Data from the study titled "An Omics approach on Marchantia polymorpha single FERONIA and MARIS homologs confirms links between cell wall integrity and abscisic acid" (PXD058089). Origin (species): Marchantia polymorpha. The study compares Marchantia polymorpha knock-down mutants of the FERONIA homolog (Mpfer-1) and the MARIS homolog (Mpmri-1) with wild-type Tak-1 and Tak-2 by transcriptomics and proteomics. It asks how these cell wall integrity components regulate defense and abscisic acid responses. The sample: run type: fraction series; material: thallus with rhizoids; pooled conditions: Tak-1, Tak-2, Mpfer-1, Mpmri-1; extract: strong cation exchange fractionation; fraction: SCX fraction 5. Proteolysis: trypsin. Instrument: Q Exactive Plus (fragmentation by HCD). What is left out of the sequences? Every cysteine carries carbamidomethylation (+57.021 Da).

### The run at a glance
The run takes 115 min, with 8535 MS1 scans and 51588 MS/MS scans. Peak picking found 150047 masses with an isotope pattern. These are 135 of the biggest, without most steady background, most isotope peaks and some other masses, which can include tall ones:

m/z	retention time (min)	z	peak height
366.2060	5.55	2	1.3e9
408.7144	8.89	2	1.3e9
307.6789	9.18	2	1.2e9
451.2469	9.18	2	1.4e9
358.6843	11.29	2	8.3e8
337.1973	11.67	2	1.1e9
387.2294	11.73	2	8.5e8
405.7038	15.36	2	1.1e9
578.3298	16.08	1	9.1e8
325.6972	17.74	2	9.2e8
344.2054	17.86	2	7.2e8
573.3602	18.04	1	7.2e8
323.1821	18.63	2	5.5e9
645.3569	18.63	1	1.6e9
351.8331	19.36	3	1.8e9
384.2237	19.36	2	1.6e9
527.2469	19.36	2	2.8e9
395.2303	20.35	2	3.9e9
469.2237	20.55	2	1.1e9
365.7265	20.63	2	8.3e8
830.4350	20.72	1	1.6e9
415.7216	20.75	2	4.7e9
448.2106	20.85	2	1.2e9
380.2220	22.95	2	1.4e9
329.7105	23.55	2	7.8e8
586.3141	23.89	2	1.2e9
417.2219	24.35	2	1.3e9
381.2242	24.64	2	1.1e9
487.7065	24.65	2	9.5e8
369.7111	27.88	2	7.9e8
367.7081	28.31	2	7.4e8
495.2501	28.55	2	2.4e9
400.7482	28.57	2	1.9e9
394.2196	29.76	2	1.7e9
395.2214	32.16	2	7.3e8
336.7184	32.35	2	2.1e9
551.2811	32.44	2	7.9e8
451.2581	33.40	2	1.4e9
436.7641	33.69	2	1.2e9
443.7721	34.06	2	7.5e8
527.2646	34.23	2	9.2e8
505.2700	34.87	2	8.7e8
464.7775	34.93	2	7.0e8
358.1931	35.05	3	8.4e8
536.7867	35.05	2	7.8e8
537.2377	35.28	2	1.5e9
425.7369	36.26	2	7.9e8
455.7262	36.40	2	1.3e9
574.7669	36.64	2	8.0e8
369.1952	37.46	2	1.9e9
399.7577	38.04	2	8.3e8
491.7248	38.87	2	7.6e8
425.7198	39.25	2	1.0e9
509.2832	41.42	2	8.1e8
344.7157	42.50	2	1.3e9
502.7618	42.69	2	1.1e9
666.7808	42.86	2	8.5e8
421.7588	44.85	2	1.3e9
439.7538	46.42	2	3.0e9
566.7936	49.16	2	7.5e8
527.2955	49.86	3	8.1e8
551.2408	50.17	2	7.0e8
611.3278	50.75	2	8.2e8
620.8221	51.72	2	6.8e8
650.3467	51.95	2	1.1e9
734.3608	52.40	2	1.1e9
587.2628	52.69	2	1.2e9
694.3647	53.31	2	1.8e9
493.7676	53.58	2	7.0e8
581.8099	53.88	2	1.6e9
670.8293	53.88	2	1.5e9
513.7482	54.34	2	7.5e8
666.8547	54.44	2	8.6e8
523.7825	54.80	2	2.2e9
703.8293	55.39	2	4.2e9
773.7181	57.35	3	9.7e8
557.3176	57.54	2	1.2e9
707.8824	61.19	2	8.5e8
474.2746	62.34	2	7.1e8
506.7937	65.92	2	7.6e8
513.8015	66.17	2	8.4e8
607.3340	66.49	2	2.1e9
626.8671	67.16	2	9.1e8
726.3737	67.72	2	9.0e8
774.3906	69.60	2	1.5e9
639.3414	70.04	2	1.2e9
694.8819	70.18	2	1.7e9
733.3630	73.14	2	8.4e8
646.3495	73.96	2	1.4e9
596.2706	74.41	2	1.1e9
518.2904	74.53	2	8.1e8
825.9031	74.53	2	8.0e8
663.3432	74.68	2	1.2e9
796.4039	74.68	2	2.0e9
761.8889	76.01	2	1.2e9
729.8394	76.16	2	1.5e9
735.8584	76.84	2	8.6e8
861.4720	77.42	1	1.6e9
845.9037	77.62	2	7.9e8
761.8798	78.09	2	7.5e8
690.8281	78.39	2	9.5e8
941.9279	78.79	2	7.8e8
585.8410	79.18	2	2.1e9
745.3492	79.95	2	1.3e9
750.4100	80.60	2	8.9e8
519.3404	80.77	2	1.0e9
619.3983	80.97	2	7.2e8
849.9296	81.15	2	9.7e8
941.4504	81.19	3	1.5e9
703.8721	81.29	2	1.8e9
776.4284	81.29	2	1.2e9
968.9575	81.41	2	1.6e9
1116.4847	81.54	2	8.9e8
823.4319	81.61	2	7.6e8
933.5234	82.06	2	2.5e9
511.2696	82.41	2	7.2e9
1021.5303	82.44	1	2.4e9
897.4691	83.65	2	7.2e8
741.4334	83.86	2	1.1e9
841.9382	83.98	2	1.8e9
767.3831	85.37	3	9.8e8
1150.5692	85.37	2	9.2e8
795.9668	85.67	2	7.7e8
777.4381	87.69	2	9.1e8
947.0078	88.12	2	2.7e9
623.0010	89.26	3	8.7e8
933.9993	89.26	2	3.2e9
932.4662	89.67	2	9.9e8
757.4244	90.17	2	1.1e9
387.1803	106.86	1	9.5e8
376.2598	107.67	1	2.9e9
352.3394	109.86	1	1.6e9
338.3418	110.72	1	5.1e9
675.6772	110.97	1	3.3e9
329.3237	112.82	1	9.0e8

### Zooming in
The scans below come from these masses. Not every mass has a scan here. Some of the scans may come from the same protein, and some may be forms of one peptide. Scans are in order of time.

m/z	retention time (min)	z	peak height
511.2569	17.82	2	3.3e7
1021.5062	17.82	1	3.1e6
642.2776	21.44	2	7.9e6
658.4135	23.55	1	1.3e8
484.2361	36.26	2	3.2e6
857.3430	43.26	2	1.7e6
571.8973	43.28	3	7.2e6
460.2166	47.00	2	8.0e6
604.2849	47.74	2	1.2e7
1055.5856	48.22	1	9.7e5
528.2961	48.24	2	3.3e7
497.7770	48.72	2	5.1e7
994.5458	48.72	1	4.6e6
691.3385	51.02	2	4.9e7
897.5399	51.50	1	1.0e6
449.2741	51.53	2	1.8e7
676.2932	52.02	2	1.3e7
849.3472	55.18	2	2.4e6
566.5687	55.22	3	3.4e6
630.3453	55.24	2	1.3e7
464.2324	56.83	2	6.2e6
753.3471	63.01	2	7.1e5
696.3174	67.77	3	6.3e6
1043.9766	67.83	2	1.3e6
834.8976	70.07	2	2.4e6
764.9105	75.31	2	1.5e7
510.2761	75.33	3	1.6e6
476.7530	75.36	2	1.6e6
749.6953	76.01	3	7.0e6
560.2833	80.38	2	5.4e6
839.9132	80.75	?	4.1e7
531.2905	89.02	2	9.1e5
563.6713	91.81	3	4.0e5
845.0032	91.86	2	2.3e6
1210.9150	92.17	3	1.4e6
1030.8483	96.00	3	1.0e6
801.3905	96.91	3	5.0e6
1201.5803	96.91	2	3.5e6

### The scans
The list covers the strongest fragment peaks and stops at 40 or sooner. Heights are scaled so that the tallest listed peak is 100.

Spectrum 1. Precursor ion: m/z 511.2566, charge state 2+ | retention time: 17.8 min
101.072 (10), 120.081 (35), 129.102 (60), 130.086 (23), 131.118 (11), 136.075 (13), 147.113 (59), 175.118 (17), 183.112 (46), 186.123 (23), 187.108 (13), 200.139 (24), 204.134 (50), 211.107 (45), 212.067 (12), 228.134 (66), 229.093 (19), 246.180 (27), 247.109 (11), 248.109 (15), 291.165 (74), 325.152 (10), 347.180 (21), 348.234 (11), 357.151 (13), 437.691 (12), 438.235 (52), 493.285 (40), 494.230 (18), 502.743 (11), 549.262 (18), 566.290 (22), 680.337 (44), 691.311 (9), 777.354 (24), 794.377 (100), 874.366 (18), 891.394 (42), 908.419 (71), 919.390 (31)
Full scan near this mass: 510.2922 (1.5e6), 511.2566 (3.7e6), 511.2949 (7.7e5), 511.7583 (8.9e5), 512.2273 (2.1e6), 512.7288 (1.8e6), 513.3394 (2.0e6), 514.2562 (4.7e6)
What each peak is: 147.113 [y1 +K] | 204.134 [y2 +G] | 291.165 [y3 +S] | 438.235 [y4 +F] | 566.290 [y5 +Q] | 680.337 [y6 +N] | 794.377 [y7 +N] | 908.419 [y8 +N] | 228.134 [b2 +LN] | 129.102 [y1-H2O] | 130.086 [y1-NH3] | 186.123 [y2-H2O] | 187.108 [y2-NH3] | 549.262 [y5-NH3] | 777.354 [y7-NH3] | 891.394 [y8-NH3] | 211.107 [b2-NH3] | 325.152 [b3-NH3] | 200.139 [a2] | 502.743 [precursor-NH3 2+] | 229.093 [internal NN] | 357.151 [internal NNQ] | 101.072 [Q immonium] | 120.081 [F immonium]
Putative peptide: LNNNQFSGK, probability 0.99

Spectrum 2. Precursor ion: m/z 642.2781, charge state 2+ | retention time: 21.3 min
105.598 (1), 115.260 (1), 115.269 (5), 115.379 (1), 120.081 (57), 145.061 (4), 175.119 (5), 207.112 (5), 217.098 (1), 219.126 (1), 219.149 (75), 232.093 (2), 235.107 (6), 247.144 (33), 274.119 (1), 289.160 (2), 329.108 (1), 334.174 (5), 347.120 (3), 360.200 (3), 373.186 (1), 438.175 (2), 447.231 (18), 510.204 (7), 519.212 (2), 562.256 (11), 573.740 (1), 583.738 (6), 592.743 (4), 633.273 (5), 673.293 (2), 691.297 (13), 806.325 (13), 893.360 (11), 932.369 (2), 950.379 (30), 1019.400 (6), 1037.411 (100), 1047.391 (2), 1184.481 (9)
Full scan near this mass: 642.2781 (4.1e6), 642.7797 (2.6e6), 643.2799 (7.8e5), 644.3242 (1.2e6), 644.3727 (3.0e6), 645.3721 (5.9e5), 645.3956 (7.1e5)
What each peak is: 175.119 [y1 +R] | 289.160 [y2 +N] | 360.200 [y3 +A] | 447.231 [y4 +S] | 562.256 [y5 +D] | 691.297 [y6 +E] | 806.325 [y7 +D] | 893.360 [y8 +S] | 950.379 [y9 +G] | 1037.411 [y10 +S] | 519.212 [y10 2+] | 1184.481 [y11 +F] | 592.743 [y11 2+] | 247.144 [b2 +VF] | 334.174 [b3 +S] | 673.293 [y6-H2O] | 438.175 [y8-H2O 2+] | 932.369 [y9-H2O] | 1019.400 [y10-H2O] | 510.204 [y10-H2O 2+] | 583.738 [y11-H2O 2+] | 373.186 [b4-H2O] | 219.149 [a2] | 633.273 [precursor-H2O 2+] | 145.061 [internal SG] | 207.112 [internal FS-CO] | 217.098 [internal FS-H2O] | 232.093 [internal SGS] | 235.107 [internal FS] | 347.120 [internal SGSD] | 120.081 [F immonium]
Putative peptide: VFSGSDEDSANR, probability 0.99

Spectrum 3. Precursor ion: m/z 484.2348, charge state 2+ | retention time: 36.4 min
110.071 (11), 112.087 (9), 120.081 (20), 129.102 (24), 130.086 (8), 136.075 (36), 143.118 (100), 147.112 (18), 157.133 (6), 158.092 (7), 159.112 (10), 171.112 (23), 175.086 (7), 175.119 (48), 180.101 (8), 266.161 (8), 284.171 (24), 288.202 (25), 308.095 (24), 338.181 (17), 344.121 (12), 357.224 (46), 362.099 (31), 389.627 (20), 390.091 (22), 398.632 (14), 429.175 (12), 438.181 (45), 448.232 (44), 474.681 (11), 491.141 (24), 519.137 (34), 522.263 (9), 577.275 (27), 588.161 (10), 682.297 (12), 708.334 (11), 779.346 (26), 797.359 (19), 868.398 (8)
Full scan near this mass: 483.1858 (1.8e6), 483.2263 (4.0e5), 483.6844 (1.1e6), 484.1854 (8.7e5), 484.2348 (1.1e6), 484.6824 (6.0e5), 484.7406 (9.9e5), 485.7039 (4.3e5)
What each peak is: 175.119 [y1 +R] | 522.263 [y4 +YPS] | 682.297 [y5 +C] | 868.398 [y7 +SV] | 158.092 [y1-NH3] | 159.112 [a2] | 112.087 [R-NH3 immonium] | 136.075 [Y immonium]
Putative peptide: VSVCYPSR, probability 0.90

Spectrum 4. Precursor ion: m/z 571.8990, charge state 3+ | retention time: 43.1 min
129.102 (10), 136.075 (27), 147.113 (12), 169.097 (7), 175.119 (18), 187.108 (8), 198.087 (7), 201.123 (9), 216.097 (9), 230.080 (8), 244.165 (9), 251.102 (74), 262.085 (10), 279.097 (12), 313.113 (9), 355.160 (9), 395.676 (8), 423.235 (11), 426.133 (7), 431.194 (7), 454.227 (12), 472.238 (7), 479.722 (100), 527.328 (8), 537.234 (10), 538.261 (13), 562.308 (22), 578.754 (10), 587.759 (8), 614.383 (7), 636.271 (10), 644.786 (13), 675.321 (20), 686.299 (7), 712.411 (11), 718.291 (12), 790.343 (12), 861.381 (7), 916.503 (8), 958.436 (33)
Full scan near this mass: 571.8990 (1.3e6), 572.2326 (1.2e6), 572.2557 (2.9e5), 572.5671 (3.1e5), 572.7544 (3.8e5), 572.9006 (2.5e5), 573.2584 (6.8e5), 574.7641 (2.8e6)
What each peak is: 175.119 [y1 +R] | 423.235 [y3 +FT] | 538.261 [y4 +D] | 675.321 [y5 +H] | 790.343 [y6 +D] | 395.676 [y6 2+] | 861.381 [y7 +A] | 431.194 [y7 2+] | 958.436 [y8 +P] | 479.722 [y8 2+] | 537.234 [y9 2+ +D] | 587.759 [y10 2+ +T] | 644.786 [y11 2+ +N] | 718.291 [y12 2+ +M(+15.99)] | 279.097 [b2 +DY] | 426.133 [b3 +M(+15.99)] | 578.754 [y10-H2O 2+] | 636.271 [y11-NH3 2+] | 686.299 [y12-CH4SO 2+] | 251.102 [a2] | 169.097 [internal PA] | 198.087 [internal NT-H2O] | 216.097 [internal NT] | 262.085 [internal M(+15.99)N] | 136.075 [Y immonium]
Putative peptide: DYM(+15.99)NTDPADHDFTR, probability 0.99

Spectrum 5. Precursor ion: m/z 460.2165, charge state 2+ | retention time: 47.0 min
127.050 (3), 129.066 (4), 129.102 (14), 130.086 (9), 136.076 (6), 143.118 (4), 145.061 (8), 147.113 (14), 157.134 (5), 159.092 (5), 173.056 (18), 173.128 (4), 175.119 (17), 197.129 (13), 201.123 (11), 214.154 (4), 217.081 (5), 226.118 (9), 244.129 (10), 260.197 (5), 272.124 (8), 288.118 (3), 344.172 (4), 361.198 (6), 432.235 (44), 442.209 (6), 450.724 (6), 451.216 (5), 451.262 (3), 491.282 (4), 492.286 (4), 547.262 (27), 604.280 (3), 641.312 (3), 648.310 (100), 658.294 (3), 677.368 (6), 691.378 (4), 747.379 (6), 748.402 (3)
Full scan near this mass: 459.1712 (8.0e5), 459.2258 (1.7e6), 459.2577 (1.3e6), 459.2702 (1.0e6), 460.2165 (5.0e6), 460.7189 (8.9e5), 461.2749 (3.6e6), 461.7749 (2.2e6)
What each peak is: 175.119 [y1 +R] | 361.198 [y2 +W] | 432.235 [y3 +A] | 547.262 [y4 +D] | 648.310 [y5 +T] | 747.379 [y6 +V] | 173.056 [b2 +DG] | 272.124 [b3 +V] | 344.172 [y2-NH3] | 145.061 [a2] | 244.129 [a3] | 451.216 [precursor-H2O 2+] | 173.128 [internal VT-CO] | 201.123 [internal VT] | 217.081 [internal TD] | 288.118 [internal TDA] | 159.092 [W immonium]
Putative peptide: DGVTDAWR, probability 0.99

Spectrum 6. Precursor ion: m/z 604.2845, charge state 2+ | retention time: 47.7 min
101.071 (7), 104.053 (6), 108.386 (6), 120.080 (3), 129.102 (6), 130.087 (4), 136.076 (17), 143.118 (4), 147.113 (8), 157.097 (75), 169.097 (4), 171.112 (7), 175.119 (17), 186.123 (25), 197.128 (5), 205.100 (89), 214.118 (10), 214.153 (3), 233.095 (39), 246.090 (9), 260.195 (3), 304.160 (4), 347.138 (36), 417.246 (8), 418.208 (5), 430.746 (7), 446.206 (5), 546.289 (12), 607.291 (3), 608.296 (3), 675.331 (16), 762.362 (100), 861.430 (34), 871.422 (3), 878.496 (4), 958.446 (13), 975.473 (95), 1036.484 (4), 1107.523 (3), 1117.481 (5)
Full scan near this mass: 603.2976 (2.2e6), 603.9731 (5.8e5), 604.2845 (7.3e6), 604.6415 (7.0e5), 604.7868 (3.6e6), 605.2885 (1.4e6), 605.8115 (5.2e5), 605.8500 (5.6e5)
What each peak is: 175.119 [y1 +R] | 304.160 [y2 +E] | 417.246 [y3 +I] | 546.289 [y4 +E] | 675.331 [y5 +E] | 762.362 [y6 +S] | 861.430 [y7 +V] | 975.473 [y8 +N] | 233.095 [b2 +TM] | 347.138 [b3 +N] | 446.206 [b4 +V] | 958.446 [y8-NH3] | 205.100 [a2] | 418.208 [a4] | 186.123 [internal NV-CO] | 214.118 [internal NV] | 246.090 [internal MN] | 104.053 [M immonium]
Putative peptide: TMNVSEEIER, probability 0.99

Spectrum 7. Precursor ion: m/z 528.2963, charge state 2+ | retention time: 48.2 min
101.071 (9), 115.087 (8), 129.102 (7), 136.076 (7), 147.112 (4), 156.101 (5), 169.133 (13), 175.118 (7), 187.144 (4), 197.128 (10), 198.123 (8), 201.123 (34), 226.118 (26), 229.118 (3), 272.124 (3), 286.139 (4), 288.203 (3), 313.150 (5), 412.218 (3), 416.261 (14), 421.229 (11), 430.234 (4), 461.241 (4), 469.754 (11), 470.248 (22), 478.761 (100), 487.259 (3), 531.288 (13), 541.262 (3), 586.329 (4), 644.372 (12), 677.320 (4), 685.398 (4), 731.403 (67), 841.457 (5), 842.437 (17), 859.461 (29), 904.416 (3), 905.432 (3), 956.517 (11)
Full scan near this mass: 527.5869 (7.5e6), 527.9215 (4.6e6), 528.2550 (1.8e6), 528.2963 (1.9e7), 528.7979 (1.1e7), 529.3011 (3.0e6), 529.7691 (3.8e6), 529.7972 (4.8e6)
What each peak is: 175.118 [y1 +R] | 288.203 [y2 +L] | 416.261 [y3 +Q] | 531.288 [y4 +D] | 644.372 [y5 +I] | 731.403 [y6 +S] | 859.461 [y7 +Q] | 430.234 [y7 2+] | 956.517 [y8 +P] | 478.761 [y8 2+] | 197.128 [b2 +VP] | 412.218 [b4 +QS] | 841.457 [y7-H2O] | 842.437 [y7-NH3] | 421.229 [y7-H2O 2+] | 469.754 [y8-H2O 2+] | 470.248 [y8-NH3 2+] | 169.133 [a2] | 198.123 [internal PQ-CO] | 201.123 [internal SI] | 226.118 [internal PQ] | 229.118 [internal ID] | 313.150 [internal PQS] | 541.262 [internal PQSID] | 101.071 [Q immonium]
Putative peptide: VPQSIDQLR, probability 0.99

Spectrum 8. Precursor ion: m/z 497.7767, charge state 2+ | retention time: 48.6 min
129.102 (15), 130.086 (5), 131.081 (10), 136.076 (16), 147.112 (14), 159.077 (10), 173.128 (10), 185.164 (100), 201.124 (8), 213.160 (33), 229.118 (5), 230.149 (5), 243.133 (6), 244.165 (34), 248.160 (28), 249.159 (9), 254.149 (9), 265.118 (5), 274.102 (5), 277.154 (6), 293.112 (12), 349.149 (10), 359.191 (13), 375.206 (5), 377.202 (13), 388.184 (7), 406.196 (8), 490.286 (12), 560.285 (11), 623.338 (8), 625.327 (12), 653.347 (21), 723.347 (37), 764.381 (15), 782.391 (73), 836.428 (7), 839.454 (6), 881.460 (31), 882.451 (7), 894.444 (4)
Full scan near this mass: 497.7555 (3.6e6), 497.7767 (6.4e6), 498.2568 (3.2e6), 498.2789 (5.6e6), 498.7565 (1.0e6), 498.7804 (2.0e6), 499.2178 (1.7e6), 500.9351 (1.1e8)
What each peak is: 147.112 [y1 +K] | 248.160 [y2 +T] | 377.202 [y3 +E] | 490.286 [y4 +L] | 653.347 [y5 +Y] | 782.391 [y6 +E] | 881.460 [y7 +V] | 213.160 [b2 +IV] | 129.102 [y1-H2O] | 130.086 [y1-NH3] | 230.149 [y2-H2O] | 359.191 [y3-H2O] | 764.381 [y6-H2O] | 185.164 [a2] | 201.124 [internal VE-CO] | 229.118 [internal VE] | 243.133 [internal LE] | 249.159 [internal YL-CO] | 265.118 [internal EY-CO] | 277.154 [internal YL] | 293.112 [internal EY] | 388.184 [internal EYL-H2O] | 406.196 [internal EYL] | 136.076 [Y immonium]
Putative peptide: IVEYLETK, probability 0.99
Probable second peptide in the scan: ASIYNAMPK [z=2] - 159.077 [b2] | 244.165 [y2] | 375.206 [y3] | 560.285 [y5] | 723.347 [y6] | 836.428 [y7]

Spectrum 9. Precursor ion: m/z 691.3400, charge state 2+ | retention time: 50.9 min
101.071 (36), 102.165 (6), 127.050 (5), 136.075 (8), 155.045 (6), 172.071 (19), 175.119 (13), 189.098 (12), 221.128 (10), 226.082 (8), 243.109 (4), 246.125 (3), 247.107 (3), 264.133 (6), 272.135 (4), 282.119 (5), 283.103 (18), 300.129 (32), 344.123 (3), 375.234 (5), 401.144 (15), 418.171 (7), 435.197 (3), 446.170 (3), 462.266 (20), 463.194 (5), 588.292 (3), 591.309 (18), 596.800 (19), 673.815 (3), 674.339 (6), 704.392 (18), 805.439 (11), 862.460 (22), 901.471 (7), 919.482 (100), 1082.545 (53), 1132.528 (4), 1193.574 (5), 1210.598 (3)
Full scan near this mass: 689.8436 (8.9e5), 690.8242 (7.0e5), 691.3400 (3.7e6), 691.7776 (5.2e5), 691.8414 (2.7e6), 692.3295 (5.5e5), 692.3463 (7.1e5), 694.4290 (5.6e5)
What each peak is: 175.119 [y1 +R] | 375.234 [y3 +SI] | 462.266 [y4 +S] | 591.309 [y5 +E] | 704.392 [y6 +L] | 805.439 [y7 +T] | 862.460 [y8 +G] | 919.482 [y9 +G] | 1082.545 [y10 +Y] | 1210.598 [y11 +Q] | 172.071 [b2 +GN] | 300.129 [b3 +Q] | 463.194 [b4 +Y] | 901.471 [y9-H2O] | 1193.574 [y11-NH3] | 596.800 [y11-H2O 2+] | 155.045 [b2-NH3] | 282.119 [b3-H2O] | 283.103 [b3-NH3] | 446.170 [b4-NH3] | 272.135 [a3] | 435.197 [a4] | 243.109 [internal NQ] | 101.071 [Q immonium] | 136.075 [Y immonium]
Putative peptide: GNQYGGTLESSIR, probability 0.99

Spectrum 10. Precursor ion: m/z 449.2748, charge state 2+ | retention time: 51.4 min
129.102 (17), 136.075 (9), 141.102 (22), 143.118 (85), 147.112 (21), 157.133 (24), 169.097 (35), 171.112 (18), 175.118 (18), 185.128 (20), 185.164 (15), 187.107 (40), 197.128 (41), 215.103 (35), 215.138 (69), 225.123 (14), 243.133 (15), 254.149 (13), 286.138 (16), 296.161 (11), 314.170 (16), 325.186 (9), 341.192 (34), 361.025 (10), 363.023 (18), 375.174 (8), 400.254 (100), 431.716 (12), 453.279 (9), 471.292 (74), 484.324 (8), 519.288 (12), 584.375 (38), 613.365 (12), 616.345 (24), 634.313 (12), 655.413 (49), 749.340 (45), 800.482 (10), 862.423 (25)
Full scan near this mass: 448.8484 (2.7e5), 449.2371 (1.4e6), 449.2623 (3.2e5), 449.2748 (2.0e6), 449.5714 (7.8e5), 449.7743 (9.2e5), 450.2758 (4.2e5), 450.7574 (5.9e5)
What each peak is: 147.112 [y1 +K] | 400.254 [y4 +PGV] | 471.292 [y5 +A] | 584.375 [y6 +L] | 655.413 [y7 +A] | 243.133 [b2 +EL] | 314.170 [b3 +A] | 129.102 [y1-H2O] | 225.123 [b2-H2O] | 296.161 [b3-H2O] | 215.138 [a2] | 254.149 [internal PGV] | 325.186 [internal APGV]
Putative peptide: ELALAPGVK, probability 0.99

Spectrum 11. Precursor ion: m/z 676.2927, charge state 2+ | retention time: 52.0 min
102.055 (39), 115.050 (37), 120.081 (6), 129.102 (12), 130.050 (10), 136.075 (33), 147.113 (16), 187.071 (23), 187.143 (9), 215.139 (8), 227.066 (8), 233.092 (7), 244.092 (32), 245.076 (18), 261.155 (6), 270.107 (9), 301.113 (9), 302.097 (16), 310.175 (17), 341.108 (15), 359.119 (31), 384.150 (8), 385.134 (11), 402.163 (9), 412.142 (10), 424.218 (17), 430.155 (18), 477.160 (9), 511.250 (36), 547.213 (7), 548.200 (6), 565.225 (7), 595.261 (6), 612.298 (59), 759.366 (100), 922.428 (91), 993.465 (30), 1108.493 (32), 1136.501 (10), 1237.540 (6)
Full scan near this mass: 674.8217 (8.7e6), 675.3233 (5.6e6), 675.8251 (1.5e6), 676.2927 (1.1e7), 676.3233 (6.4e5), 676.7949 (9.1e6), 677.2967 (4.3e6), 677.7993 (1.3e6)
What each peak is: 147.113 [y1 +K] | 310.175 [y2 +Y] | 424.218 [y3 +N] | 511.250 [y4 +S] | 612.298 [y5 +T] | 759.366 [y6 +F] | 922.428 [y7 +Y] | 993.465 [y8 +A] | 1108.493 [y9 +D] | 1237.540 [y10 +E] | 115.050 [b2 +GG] | 244.092 [b3 +E] | 359.119 [b4 +D] | 430.155 [b5 +A] | 129.102 [y1-H2O] | 341.108 [b4-H2O] | 412.142 [b5-H2O] | 402.163 [a5] | 187.071 [internal GE] | 227.066 [internal ED-H2O] | 245.076 [internal ED] | 302.097 [internal GED] | 102.055 [E immonium] | 120.081 [F immonium] | 136.075 [Y immonium]
Putative peptide: GGEDAYFTSNYK, probability 0.99

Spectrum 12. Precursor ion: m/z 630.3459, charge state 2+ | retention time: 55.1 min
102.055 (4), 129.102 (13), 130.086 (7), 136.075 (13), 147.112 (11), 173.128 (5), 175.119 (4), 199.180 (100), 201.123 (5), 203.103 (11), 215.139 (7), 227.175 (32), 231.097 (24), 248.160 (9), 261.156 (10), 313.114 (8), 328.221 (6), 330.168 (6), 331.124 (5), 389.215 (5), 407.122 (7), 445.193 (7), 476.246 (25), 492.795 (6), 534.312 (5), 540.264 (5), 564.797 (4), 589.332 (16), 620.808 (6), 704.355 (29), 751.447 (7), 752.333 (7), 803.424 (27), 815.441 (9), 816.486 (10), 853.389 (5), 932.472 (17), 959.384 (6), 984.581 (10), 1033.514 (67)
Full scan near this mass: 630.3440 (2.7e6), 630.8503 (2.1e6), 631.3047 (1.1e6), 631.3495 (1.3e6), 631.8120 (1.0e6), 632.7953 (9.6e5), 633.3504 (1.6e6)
What each peak is: 147.112 [y1 +K] | 261.156 [y2 +N] | 389.215 [y3 +Q] | 476.246 [y4 +S] | 589.332 [y5 +I] | 704.355 [y6 +D] | 803.424 [y7 +V] | 932.472 [y8 +E] | 1033.514 [y9 +T] | 227.175 [b2 +LI] | 328.221 [b3 +T] | 129.102 [y1-H2O] | 130.086 [y1-NH3] | 564.797 [y10-H2O 2+] | 199.180 [a2] | 173.128 [internal IS-CO] | 201.123 [internal IS] | 203.103 [internal TE-CO] | 215.139 [internal IT] | 231.097 [internal TE] | 330.168 [internal TEV] | 445.193 [internal TEVD] | 102.055 [E immonium]
Putative peptide: LITEVDISQNK, probability 0.99

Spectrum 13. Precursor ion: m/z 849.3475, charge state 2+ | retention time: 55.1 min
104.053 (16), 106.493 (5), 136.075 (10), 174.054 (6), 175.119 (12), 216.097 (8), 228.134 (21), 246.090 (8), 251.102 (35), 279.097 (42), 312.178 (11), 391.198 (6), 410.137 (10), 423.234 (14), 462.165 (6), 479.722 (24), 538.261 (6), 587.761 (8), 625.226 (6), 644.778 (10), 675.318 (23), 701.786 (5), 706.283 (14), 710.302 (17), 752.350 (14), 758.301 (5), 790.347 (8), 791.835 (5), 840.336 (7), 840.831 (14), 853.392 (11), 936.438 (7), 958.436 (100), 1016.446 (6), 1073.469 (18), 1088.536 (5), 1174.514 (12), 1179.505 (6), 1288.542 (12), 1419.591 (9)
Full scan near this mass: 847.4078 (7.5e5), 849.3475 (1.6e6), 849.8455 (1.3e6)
Relative to scan 4, this peptide measures about 15.99 Da lighter. Shared peaks include that scan's y3, y4, y5, y6, y8, y8 2+, y10 2+ and y11 2+. Shifted by that mass, divided by the ion's charge: that scan's b3 to 410.137, y12 2+ to 710.302.
What each peak is: 175.119 [y1 +R] | 423.234 [y3 +FT] | 538.261 [y4 +D] | 675.318 [y5 +H] | 790.347 [y6 +D] | 958.436 [y8 +PA] | 479.722 [y8 2+] | 1073.469 [y9 +D] | 1174.514 [y10 +T] | 587.761 [y10 2+] | 1288.542 [y11 +N] | 644.778 [y11 2+] | 1419.591 [y12 +M] | 710.302 [y12 2+] | 791.835 [y13 2+ +Y] | 279.097 [b2 +DY] | 410.137 [b3 +M] | 625.226 [b5 +NT] | 701.786 [y12-NH3 2+] | 251.102 [a2] | 840.336 [precursor-H2O 2+] | 840.831 [precursor-NH3 2+] | 216.097 [internal NT] | 246.090 [internal MN] | 462.165 [internal MNTD] | 104.053 [M immonium] | 136.075 [Y immonium]
Putative peptide: DYMNTDPADHDFTR, probability 0.99

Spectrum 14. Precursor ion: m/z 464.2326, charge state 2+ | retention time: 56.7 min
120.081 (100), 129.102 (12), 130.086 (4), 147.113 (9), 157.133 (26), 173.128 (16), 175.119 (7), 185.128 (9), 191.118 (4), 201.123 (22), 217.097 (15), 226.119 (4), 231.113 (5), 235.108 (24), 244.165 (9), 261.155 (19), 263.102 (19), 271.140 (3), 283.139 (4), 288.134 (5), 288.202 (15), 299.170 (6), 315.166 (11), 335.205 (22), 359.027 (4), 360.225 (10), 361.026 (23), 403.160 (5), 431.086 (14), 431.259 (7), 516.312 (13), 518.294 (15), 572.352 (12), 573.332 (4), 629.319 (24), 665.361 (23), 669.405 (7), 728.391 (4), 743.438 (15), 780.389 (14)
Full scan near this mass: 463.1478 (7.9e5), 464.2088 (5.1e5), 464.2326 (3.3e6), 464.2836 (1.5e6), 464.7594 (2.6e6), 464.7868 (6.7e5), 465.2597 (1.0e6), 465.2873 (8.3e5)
What each peak is: 147.113 [y1 +K] | 261.155 [y2 +N] | 360.225 [y3 +V] | 431.259 [y4 +A] | 518.294 [y5 +S] | 665.361 [y6 +F] | 780.389 [y7 +D] | 263.102 [b2 +FD] | 129.102 [y1-H2O] | 130.086 [y1-NH3] | 235.108 [a2] | 120.081 [F immonium]
Putative peptide: FDFSAVNK, probability 0.99

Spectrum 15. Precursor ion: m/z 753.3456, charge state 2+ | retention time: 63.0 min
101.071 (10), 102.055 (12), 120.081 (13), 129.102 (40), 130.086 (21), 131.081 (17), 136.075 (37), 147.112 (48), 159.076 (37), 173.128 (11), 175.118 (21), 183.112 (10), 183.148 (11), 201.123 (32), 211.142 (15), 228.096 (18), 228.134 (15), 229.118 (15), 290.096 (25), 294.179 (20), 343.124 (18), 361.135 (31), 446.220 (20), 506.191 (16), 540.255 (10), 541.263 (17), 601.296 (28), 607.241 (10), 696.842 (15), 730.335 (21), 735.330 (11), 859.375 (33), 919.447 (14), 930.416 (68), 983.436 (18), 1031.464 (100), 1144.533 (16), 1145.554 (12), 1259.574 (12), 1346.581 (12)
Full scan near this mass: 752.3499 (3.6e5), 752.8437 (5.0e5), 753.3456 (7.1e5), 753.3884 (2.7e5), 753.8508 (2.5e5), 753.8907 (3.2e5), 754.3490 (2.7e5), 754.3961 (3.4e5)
What each peak is: 147.112 [y1 +K] | 294.179 [y2 +F] | 601.296 [y5 +SGY] | 730.335 [y6 +E] | 859.375 [y7 +E] | 930.416 [y8 +A] | 1031.464 [y9 +T] | 1259.574 [y11 +DL] | 159.076 [b2 +AS] | 361.135 [b4 +SD] | 129.102 [y1-H2O] | 130.086 [y1-NH3] | 228.096 [b3-H2O] | 343.124 [b4-H2O] | 131.081 [a2] | 201.123 [internal DL-CO] | 229.118 [internal DL] | 290.096 [internal SSD] | 102.055 [E immonium] | 120.081 [F immonium] | 136.075 [Y immonium]
Putative peptide: ASSDLTAEESGYFK via the M+1 peak, probability 0.99

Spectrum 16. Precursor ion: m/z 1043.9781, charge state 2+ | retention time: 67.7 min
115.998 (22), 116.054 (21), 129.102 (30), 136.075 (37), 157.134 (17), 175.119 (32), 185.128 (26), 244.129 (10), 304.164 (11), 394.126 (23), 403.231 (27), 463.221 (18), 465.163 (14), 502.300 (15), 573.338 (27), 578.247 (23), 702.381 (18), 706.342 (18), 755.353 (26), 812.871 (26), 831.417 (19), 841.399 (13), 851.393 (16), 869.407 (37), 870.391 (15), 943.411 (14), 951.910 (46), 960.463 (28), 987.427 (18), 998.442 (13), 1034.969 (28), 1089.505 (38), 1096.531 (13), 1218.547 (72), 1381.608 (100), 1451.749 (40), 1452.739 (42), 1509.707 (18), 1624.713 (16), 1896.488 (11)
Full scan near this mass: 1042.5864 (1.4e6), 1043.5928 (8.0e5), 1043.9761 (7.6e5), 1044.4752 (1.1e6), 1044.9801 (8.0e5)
What each peak is: 175.119 [y1 +R] | 304.164 [y2 +E] | 403.231 [y3 +V] | 502.300 [y4 +V] | 573.338 [y5 +A] | 702.381 [y6 +E] | 831.417 [y7 +E] | 960.463 [y8 +E] | 1089.505 [y9 +E] | 1218.547 [y10 +E] | 1381.608 [y11 +Y] | 1509.707 [y12 +K] | 755.353 [y12 2+] | 1624.713 [y13 +D] | 812.871 [y13 2+] | 870.391 [y14 2+ +D] | 951.910 [y15 2+ +Y] | 987.427 [y16 2+ +A] | 185.128 [b2 +LA] | 463.221 [b4 +YD] | 578.247 [b5 +D] | 706.342 [b6 +K] | 869.407 [b7 +Y] | 998.442 [b8 +E] | 943.411 [y15-NH3 2+] | 851.393 [b7-H2O] | 157.134 [a2] | 1034.969 [precursor-H2O 2+] | 244.129 [internal DK] | 394.126 [internal YDD] | 465.163 [internal AYDD] | 136.075 [Y immonium]
Putative peptide: LAYDDKYEEEEEAVVER, probability 0.99

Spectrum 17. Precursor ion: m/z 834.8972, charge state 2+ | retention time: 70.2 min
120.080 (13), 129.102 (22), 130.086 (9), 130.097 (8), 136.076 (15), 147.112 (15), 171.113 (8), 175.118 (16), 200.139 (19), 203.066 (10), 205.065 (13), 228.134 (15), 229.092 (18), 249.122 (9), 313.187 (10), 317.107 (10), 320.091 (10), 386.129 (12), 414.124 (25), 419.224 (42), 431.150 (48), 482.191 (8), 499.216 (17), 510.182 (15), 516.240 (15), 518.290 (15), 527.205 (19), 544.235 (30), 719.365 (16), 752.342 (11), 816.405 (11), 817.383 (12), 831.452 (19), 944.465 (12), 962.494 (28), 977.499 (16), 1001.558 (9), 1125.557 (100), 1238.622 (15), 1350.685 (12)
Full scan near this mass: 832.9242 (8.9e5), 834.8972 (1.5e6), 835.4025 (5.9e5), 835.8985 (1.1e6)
What each peak is: 147.112 [y1 +K] | 419.224 [y4 +SAN] | 518.290 [y5 +V] | 962.494 [y9] | 1125.557 [y10 +Y] | 1238.622 [y11 +I] | 203.066 [b2 +SD] | 317.107 [b3 +N] | 431.150 [b4 +N] | 544.235 [b5 +I] | 129.102 [y1-H2O] | 130.086 [y1-NH3] | 719.365 [y7-NH3] | 414.124 [b4-NH3] | 527.205 [b5-NH3] | 516.240 [a5] | 200.139 [internal NI-CO] | 228.134 [internal NI] | 229.092 [internal NN] | 120.080 [F immonium] | 136.076 [Y immonium]
Putative peptide: SDNNIYEPAFVSANK, probability 0.99

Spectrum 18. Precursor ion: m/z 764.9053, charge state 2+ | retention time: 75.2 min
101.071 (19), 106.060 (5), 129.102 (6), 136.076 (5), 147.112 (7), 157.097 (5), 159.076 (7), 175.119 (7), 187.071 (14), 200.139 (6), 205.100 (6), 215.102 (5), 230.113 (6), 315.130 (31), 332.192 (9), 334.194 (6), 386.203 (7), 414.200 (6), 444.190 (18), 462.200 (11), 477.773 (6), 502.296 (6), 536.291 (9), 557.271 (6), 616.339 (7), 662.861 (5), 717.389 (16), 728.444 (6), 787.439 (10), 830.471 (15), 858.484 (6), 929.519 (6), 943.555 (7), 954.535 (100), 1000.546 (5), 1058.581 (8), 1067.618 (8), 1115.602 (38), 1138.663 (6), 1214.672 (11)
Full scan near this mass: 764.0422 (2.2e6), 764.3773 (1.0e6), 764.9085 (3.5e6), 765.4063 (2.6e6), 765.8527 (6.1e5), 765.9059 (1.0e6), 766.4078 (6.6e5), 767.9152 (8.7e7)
What each peak is: 147.112 [y1 +K] | 332.192 [y3 +NA] | 502.296 [y5 +GI] | 616.339 [y6 +N] | 717.389 [y7 +T] | 830.471 [y8 +L] | 943.555 [y9 +L] | 1058.581 [y10 +D] | 1115.602 [y11 +G] | 1214.672 [y12 +V] | 187.071 [b2 +GE] | 315.130 [b3 +Q] | 414.200 [b4 +V] | 129.102 [y1-H2O] | 200.139 [y2-H2O] | 662.861 [y13-H2O 2+] | 159.076 [a2] | 386.203 [a4] | 157.097 [internal VG] | 101.071 [Q immonium]
Putative peptide: GEQVGDLLTNGINAK, probability 0.99

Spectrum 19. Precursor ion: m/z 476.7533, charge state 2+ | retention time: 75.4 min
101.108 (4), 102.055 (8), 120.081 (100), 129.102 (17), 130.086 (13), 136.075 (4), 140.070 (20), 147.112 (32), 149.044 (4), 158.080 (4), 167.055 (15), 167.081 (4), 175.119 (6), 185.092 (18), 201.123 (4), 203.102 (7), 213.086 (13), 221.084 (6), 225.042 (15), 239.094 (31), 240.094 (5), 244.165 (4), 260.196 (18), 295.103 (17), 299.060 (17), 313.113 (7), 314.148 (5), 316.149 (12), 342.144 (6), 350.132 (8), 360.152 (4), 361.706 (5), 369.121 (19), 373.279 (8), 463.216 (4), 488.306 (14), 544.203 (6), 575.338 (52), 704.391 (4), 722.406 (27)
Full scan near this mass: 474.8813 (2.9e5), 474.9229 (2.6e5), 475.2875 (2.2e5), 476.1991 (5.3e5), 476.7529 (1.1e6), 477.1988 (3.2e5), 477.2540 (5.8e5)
What each peak is: 147.112 [y1 +K] | 260.196 [y2 +L] | 373.279 [y3 +L] | 488.306 [y4 +D] | 575.338 [y5 +S] | 722.406 [y6 +F] | 361.706 [y6 2+] | 129.102 [y1-H2O] | 130.086 [y1-NH3] | 704.391 [y6-H2O] | 213.086 [b2-H2O] | 360.152 [b3-H2O] | 102.055 [a1] | 203.102 [a2] | 316.149 [internal SDL] | 350.132 [internal FSD] | 463.216 [internal FSDL] | 101.108 [K immonium] | 120.081 [F immonium]
Putative peptide: ETFSDLLK, probability 0.99

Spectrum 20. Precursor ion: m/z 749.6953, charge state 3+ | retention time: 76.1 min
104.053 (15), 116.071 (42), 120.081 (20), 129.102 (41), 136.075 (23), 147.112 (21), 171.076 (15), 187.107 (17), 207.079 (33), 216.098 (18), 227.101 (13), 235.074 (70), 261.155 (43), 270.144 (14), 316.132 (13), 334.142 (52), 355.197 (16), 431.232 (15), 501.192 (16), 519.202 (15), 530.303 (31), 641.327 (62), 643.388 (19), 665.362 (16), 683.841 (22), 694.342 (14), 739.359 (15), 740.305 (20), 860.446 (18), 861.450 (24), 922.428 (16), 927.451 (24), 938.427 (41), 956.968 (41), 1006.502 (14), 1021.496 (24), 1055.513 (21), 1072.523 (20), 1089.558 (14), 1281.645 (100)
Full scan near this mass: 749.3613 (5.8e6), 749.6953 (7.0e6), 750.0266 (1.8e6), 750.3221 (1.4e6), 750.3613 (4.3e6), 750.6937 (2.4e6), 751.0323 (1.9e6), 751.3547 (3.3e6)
What each peak is: 147.112 [y1 +K] | 261.155 [y2 +N] | 665.362 [y6] | 927.451 [y8 +FD] | 1281.645 [y11 +PEK] | 641.327 [y11 2+] | 956.968 [y17 2+] | 1006.502 [y18 2+ +V] | 235.074 [b2 +M(+15.99)S] | 334.142 [b3 +V] | 129.102 [y1-H2O] | 171.076 [b2-CH4SO] | 270.144 [b3-CH4SO] | 316.132 [b3-H2O] | 207.079 [a2] | 187.107 [internal SV] | 216.098 [internal NT] | 227.101 [internal PE] | 355.197 [internal PEK] | 104.053 [M immonium] | 120.081 [F immonium]
Putative peptide: M(+15.99)SVSTDNTIPEKFDFSAVNK via the M+1 peak, probability 0.90

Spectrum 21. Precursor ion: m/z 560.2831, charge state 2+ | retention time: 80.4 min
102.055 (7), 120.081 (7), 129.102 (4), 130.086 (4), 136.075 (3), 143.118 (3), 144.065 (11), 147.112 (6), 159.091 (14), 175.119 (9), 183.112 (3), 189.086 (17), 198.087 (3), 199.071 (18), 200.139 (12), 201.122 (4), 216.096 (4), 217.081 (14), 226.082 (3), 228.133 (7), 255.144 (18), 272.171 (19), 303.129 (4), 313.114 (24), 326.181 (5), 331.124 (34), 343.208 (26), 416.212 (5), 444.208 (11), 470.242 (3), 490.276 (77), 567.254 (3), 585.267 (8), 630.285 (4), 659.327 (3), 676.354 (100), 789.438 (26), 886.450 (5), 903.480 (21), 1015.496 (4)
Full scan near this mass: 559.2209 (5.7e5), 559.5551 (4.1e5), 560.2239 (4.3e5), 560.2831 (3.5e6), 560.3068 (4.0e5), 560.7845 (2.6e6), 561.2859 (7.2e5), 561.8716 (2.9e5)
What each peak is: 175.119 [y1 +R] | 272.171 [y2 +P] | 343.208 [y3 +A] | 490.276 [y4 +F] | 676.354 [y5 +W] | 789.438 [y6 +L] | 903.480 [y7 +N] | 217.081 [b2 +DT] | 331.124 [b3 +N] | 444.208 [b4 +L] | 630.285 [b5 +W] | 255.144 [y2-NH3] | 326.181 [y3-NH3] | 659.327 [y5-NH3] | 886.450 [y7-NH3] | 199.071 [b2-H2O] | 313.114 [b3-H2O] | 189.086 [a2] | 303.129 [a3] | 416.212 [a4] | 198.087 [internal TN-H2O] | 200.139 [internal NL-CO] | 216.096 [internal TN] | 228.133 [internal NL] | 120.081 [F immonium] | 159.091 [W immonium]
Putative peptide: DTNLWFAPR, probability 0.99

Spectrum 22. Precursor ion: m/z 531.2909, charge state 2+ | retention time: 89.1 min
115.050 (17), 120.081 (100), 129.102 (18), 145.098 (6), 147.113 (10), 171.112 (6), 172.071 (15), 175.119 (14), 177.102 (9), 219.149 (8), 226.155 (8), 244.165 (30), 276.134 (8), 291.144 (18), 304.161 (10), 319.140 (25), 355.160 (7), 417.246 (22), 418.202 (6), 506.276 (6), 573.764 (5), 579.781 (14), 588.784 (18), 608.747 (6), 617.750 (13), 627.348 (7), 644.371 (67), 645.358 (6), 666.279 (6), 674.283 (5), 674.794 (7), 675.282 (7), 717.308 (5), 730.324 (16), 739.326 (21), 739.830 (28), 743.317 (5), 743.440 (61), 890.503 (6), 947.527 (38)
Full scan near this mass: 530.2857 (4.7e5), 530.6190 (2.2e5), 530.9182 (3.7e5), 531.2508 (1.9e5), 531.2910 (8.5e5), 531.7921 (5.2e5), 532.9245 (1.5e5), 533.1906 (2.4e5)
What each peak is: -
Putative peptide: unassigned

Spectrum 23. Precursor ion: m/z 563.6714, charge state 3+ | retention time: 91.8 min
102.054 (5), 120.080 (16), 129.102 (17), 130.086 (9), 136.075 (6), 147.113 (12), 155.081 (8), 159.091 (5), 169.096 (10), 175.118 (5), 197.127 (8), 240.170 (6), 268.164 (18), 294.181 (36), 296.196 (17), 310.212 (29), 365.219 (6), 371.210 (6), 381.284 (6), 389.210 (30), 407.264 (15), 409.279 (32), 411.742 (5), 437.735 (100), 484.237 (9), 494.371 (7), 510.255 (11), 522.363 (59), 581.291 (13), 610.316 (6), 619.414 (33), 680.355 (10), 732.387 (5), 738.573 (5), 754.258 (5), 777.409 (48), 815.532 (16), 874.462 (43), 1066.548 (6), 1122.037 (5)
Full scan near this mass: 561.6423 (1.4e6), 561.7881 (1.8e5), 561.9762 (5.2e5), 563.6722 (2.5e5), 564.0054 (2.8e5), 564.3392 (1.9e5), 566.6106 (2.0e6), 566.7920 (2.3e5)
What each peak is: 147.113 [y1 +K] | 294.181 [y2 +F] | 510.255 [y4 +SE] | 680.355 [y6 +AV] | 777.409 [y7 +P] | 389.210 [y7 2+] | 874.462 [y8 +P] | 437.735 [y8 2+] | 310.212 [b3 +LPV] | 409.279 [b4 +V] | 522.363 [b5 +L] | 619.414 [b6 +P] | 815.532 [b8 +PV] | 129.102 [y1-H2O] | 130.086 [y1-NH3] | 381.284 [a4] | 494.371 [a5] | 169.096 [internal PA] | 197.127 [internal PV] | 268.164 [internal PAV] | 296.196 [internal PVV] | 365.219 [internal VPPA] | 407.264 [internal VLPP] | 484.237 [internal PAVSE] | 581.291 [internal PPAVSE] | 102.054 [E immonium] | 120.080 [F immonium]
Putative peptide: LPVVLPPVPPAVSEFK, probability 0.98

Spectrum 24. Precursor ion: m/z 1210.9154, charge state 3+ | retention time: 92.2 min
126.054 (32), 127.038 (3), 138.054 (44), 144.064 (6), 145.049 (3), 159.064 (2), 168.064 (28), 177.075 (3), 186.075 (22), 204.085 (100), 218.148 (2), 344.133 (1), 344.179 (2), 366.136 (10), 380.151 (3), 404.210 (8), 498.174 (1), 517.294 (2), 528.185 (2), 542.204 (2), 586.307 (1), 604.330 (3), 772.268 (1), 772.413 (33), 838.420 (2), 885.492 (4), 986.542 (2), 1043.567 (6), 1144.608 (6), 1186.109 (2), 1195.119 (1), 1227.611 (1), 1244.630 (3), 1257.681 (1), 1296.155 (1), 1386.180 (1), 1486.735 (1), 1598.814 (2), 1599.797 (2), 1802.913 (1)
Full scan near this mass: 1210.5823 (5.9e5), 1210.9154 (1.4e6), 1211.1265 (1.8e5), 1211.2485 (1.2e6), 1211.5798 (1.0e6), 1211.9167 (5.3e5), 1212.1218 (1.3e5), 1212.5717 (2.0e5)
What each peak is: -
Putative peptide: none found

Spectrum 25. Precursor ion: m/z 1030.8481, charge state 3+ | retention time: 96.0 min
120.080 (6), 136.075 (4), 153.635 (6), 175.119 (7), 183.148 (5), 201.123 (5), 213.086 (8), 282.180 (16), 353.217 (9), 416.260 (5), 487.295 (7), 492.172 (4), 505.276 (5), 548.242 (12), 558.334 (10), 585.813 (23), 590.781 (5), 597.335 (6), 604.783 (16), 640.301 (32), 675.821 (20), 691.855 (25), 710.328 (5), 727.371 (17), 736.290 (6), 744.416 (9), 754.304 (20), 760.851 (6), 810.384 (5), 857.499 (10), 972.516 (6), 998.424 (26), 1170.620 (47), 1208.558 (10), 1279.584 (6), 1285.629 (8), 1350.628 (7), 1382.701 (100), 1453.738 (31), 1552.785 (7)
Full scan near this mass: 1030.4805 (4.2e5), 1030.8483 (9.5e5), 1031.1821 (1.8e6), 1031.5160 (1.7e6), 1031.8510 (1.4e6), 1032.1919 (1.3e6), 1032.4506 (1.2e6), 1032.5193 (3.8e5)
What each peak is: 175.119 [y1 +R] | 416.260 [y3 +QI] | 487.295 [y4 +A] | 558.334 [y5 +A] | 744.416 [y6 +W] | 857.499 [y7 +L] | 972.516 [y8 +D] | 1170.620 [y10 +PT] | 585.813 [y10 2+] | 1285.629 [y11 +D] | 1382.701 [y12 +P] | 691.855 [y12 2+] | 1453.738 [y13 +A] | 727.371 [y13 2+] | 1552.785 [y14 +V] | 754.304 [b6] | 998.424 [b8 +PF] | 1208.558 [b10 +PL] | 1279.584 [b11 +A] | 1350.628 [b12 +A] | 736.290 [b6-H2O] | 201.123 [internal TV] | 213.086 [internal PD] | 282.180 [internal PLA] | 353.217 [internal PLAA] | 492.172 [internal SM(+15.99)EQ] | 597.335 [internal PFPLAA] | 120.080 [F immonium] | 136.075 [Y immonium]
Putative peptide: VYSM(+15.99)EQPFPLAASTVAPDPTDLWAAQIR, probability 0.99

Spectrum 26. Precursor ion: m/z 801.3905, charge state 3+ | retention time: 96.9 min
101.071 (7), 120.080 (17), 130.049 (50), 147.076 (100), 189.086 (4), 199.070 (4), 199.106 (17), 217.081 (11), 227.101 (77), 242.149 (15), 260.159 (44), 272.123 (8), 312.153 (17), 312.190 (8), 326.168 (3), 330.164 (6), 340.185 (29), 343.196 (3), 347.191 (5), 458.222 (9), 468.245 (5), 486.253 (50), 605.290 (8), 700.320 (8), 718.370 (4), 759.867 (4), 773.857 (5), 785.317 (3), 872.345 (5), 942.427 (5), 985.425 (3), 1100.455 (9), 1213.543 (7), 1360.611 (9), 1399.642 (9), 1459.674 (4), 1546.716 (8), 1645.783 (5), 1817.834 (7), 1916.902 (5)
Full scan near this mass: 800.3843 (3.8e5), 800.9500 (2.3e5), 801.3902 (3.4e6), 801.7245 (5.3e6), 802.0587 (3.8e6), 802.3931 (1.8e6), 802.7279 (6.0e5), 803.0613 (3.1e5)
What each peak is: 147.076 [y1 +Q] | 260.159 [y2 +I] | 486.253 [y4 +PE] | 217.081 [b2 +DT] | 330.164 [b3 +L] | 458.222 [b4 +Q] | 605.290 [b5 +F] | 718.370 [b6 +L] | 1399.642 [b12] | 700.320 [b12 2+] | 1546.716 [b13 +F] | 773.857 [b13 2+] | 1645.783 [b14 +V] | 1817.834 [b16 +GD] | 1916.902 [b17 +V] | 130.049 [y1-NH3] | 242.149 [y2-H2O] | 468.245 [y4-H2O] | 199.070 [b2-H2O] | 312.153 [b3-H2O] | 189.086 [a2] | 199.106 [internal PE-CO] | 227.101 [internal PE] | 272.123 [internal VGD] | 326.168 [internal VPE] | 340.185 [internal PEI] | 343.196 [internal TLQ] | 101.071 [Q immonium] | 120.080 [F immonium]
Putative peptide: DTLQFLDLSHNDFVGDVPEIQ, probability 0.99

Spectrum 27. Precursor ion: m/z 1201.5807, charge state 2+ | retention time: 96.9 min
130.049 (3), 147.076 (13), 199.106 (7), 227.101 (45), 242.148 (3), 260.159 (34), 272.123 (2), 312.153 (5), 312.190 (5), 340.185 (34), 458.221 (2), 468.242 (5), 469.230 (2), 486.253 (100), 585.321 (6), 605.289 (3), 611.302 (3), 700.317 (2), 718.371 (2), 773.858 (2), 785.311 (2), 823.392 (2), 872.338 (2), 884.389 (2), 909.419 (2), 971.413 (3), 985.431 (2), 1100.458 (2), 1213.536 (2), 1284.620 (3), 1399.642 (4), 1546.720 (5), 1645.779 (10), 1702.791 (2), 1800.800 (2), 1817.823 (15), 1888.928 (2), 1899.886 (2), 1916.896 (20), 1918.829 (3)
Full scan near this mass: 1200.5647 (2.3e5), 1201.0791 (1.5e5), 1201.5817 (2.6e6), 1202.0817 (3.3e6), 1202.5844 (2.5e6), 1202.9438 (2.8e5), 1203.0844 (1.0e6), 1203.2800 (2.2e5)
The same neutral mass as scan 26, at another charge and at about the same time. The peaks in common include scan 26's b13, b13 2+, b14, b16, b17, y1, y2 and y4.
What each peak is: 147.076 [y1 +Q] | 260.159 [y2 +I] | 486.253 [y4 +PE] | 585.321 [y5 +V] | 458.221 [b4] | 605.289 [b5 +F] | 718.371 [b6 +L] | 1284.620 [b11] | 1399.642 [b12 +D] | 700.317 [b12 2+] | 1546.720 [b13 +F] | 773.858 [b13 2+] | 1645.779 [b14 +V] | 823.392 [b14 2+] | 1702.791 [b15 +G] | 1817.823 [b16 +D] | 909.419 [b16 2+] | 1916.896 [b17 +V] | 130.049 [y1-NH3] | 242.148 [y2-H2O] | 468.242 [y4-H2O] | 469.230 [y4-NH3] | 312.153 [b3-H2O] | 1800.800 [b16-NH3] | 199.106 [internal PE-CO] | 227.101 [internal PE] | 272.123 [internal VGD] | 340.185 [internal PEI]
Putative peptide: DTLQFLDLSHNDFVGDVPEIQ, probability 0.99

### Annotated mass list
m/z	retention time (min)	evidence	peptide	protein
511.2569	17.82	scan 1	LNNNQFSGK	Leucine-rich repeat-containing N-terminal plant-type domain-containing protein (A0A176W3A1)
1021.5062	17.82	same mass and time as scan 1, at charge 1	LNNNQFSGK	Leucine-rich repeat-containing N-terminal plant-type domain-containing protein (A0A176W3A1)
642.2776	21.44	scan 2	VFSGSDEDSANR	Protein phosphatase (A0A176W658)
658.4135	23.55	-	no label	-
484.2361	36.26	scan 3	VSVCYPSR	glucan endo-1,3-beta-D-glucosidase (A0A176VXJ8)
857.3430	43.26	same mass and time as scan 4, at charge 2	DYM(+15.99)NTDPADHDFTR	glucan endo-1,3-beta-D-glucosidase (A0A176VXJ8)
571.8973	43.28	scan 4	DYM(+15.99)NTDPADHDFTR	glucan endo-1,3-beta-D-glucosidase (A0A176VXJ8)
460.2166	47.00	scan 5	DGVTDAWR	glucan endo-1,3-beta-D-glucosidase (A0A176VXJ8)
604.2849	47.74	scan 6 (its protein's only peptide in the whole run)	TMNVSEEIER	Costars domain-containing protein (A0A176VXA0) (rests on one peptide)
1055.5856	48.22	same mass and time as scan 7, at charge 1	VPQSIDQLR	Leucine-rich repeat-containing N-terminal plant-type domain-containing protein (A0A176W3A1)
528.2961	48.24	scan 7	VPQSIDQLR	Leucine-rich repeat-containing N-terminal plant-type domain-containing protein (A0A176W3A1)
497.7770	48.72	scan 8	IVEYLETK	Chalcone-flavonone isomerase family protein (A0A176VJG8)
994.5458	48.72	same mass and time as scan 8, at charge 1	IVEYLETK	Chalcone-flavonone isomerase family protein (A0A176VJG8)
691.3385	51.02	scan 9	GNQYGGTLESSIR	Chalcone-flavonone isomerase family protein (A0A176VJG8)
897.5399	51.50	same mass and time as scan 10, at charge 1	ELALAPGVK	Protein phosphatase (A0A176W658)
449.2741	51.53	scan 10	ELALAPGVK	Protein phosphatase (A0A176W658)
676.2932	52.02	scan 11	GGEDAYFTSNYK	Protein phosphatase (A0A176W658)
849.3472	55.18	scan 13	DYMNTDPADHDFTR	glucan endo-1,3-beta-D-glucosidase (A0A176VXJ8)
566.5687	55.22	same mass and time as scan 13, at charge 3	DYMNTDPADHDFTR	glucan endo-1,3-beta-D-glucosidase (A0A176VXJ8)
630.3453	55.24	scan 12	LITEVDISQNK	Leucine-rich repeat-containing N-terminal plant-type domain-containing protein (A0A176W3A1)
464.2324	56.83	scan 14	FDFSAVNK	Chalcone-flavonone isomerase family protein (A0A176VJG8)
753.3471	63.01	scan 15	ASSDLTAEESGYFK via the M+1 peak	Chalcone-flavonone isomerase family protein (A0A176VJG8)
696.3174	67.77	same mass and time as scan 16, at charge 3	LAYDDKYEEEEEAVVER	Chalcone-flavonone isomerase family protein (A0A176VJG8)
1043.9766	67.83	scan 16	LAYDDKYEEEEEAVVER	Chalcone-flavonone isomerase family protein (A0A176VJG8)
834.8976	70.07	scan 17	SDNNIYEPAFVSANK	glucan endo-1,3-beta-D-glucosidase (A0A176VXJ8)
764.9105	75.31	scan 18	GEQVGDLLTNGINAK	Protein phosphatase (A0A176W658)
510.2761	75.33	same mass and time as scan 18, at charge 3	GEQVGDLLTNGINAK	Protein phosphatase (A0A176W658)
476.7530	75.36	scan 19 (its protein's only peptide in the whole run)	ETFSDLLK	Translation factor GUF1 homolog, mitochondrial (A0A176W4D2) (rests on one peptide)
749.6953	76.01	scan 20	M(+15.99)SVSTDNTIPEKFDFSAVNK via the M+1 peak	Chalcone-flavonone isomerase family protein (A0A176VJG8)
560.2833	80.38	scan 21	DTNLWFAPR	glucan endo-1,3-beta-D-glucosidase (A0A176VXJ8)
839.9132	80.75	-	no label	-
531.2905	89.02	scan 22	no label	-
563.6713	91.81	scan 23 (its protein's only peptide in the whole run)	LPVVLPPVPPAVSEFK	Ribosomal protein L46 N-terminal domain-containing protein (A0A176VFV7) (rests on one peptide)
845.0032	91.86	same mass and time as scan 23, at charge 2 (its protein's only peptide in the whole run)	LPVVLPPVPPAVSEFK	Ribosomal protein L46 N-terminal domain-containing protein (A0A176VFV7) (rests on one peptide)
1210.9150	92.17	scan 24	no label	-
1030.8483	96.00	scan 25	VYSM(+15.99)EQPFPLAASTVAPDPTDLWAAQIR	glucan endo-1,3-beta-D-glucosidase (A0A176VXJ8)
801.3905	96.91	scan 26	DTLQFLDLSHNDFVGDVPEIQ	Leucine-rich repeat-containing N-terminal plant-type domain-containing protein (A0A176W3A1)
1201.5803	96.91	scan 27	DTLQFLDLSHNDFVGDVPEIQ	Leucine-rich repeat-containing N-terminal plant-type domain-containing protein (A0A176W3A1)

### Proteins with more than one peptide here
- Scans 1, 7, 12, 26 and 27: 4 peptides of Leucine-rich repeat-containing N-terminal plant-type domain-containing protein (AXG93_3857s1170, A0A176W3A1). These scans cover residues 335-343, 523-533 and 635-664 of its 672 residues.
- Scans 2, 10, 11 and 18: 4 peptides of Protein phosphatase (AXG93_2175s1520, A0A176W658). These scans cover residues 240-248, 259-270, 425-436 and 541-555 of its 561 residues.
- Scans 3, 4, 5, 13, 17, 21 and 25: 6 peptides of glucan endo-1,3-beta-D-glucosidase (AXG93_3856s1210, A0A176VXJ8). These scans cover residues 2-29, 65-72, 441-454, 527-541, 552-560 and 602-609 of its 722 residues.
- Scans 8, 9, 14, 15, 16 and 20: 6 peptides of Chalcone-flavonone isomerase family protein (AXG93_606s1040, A0A176VJG8). These scans cover residues 91-104, 125-137, 140-164 and 184-203 of its 236 residues.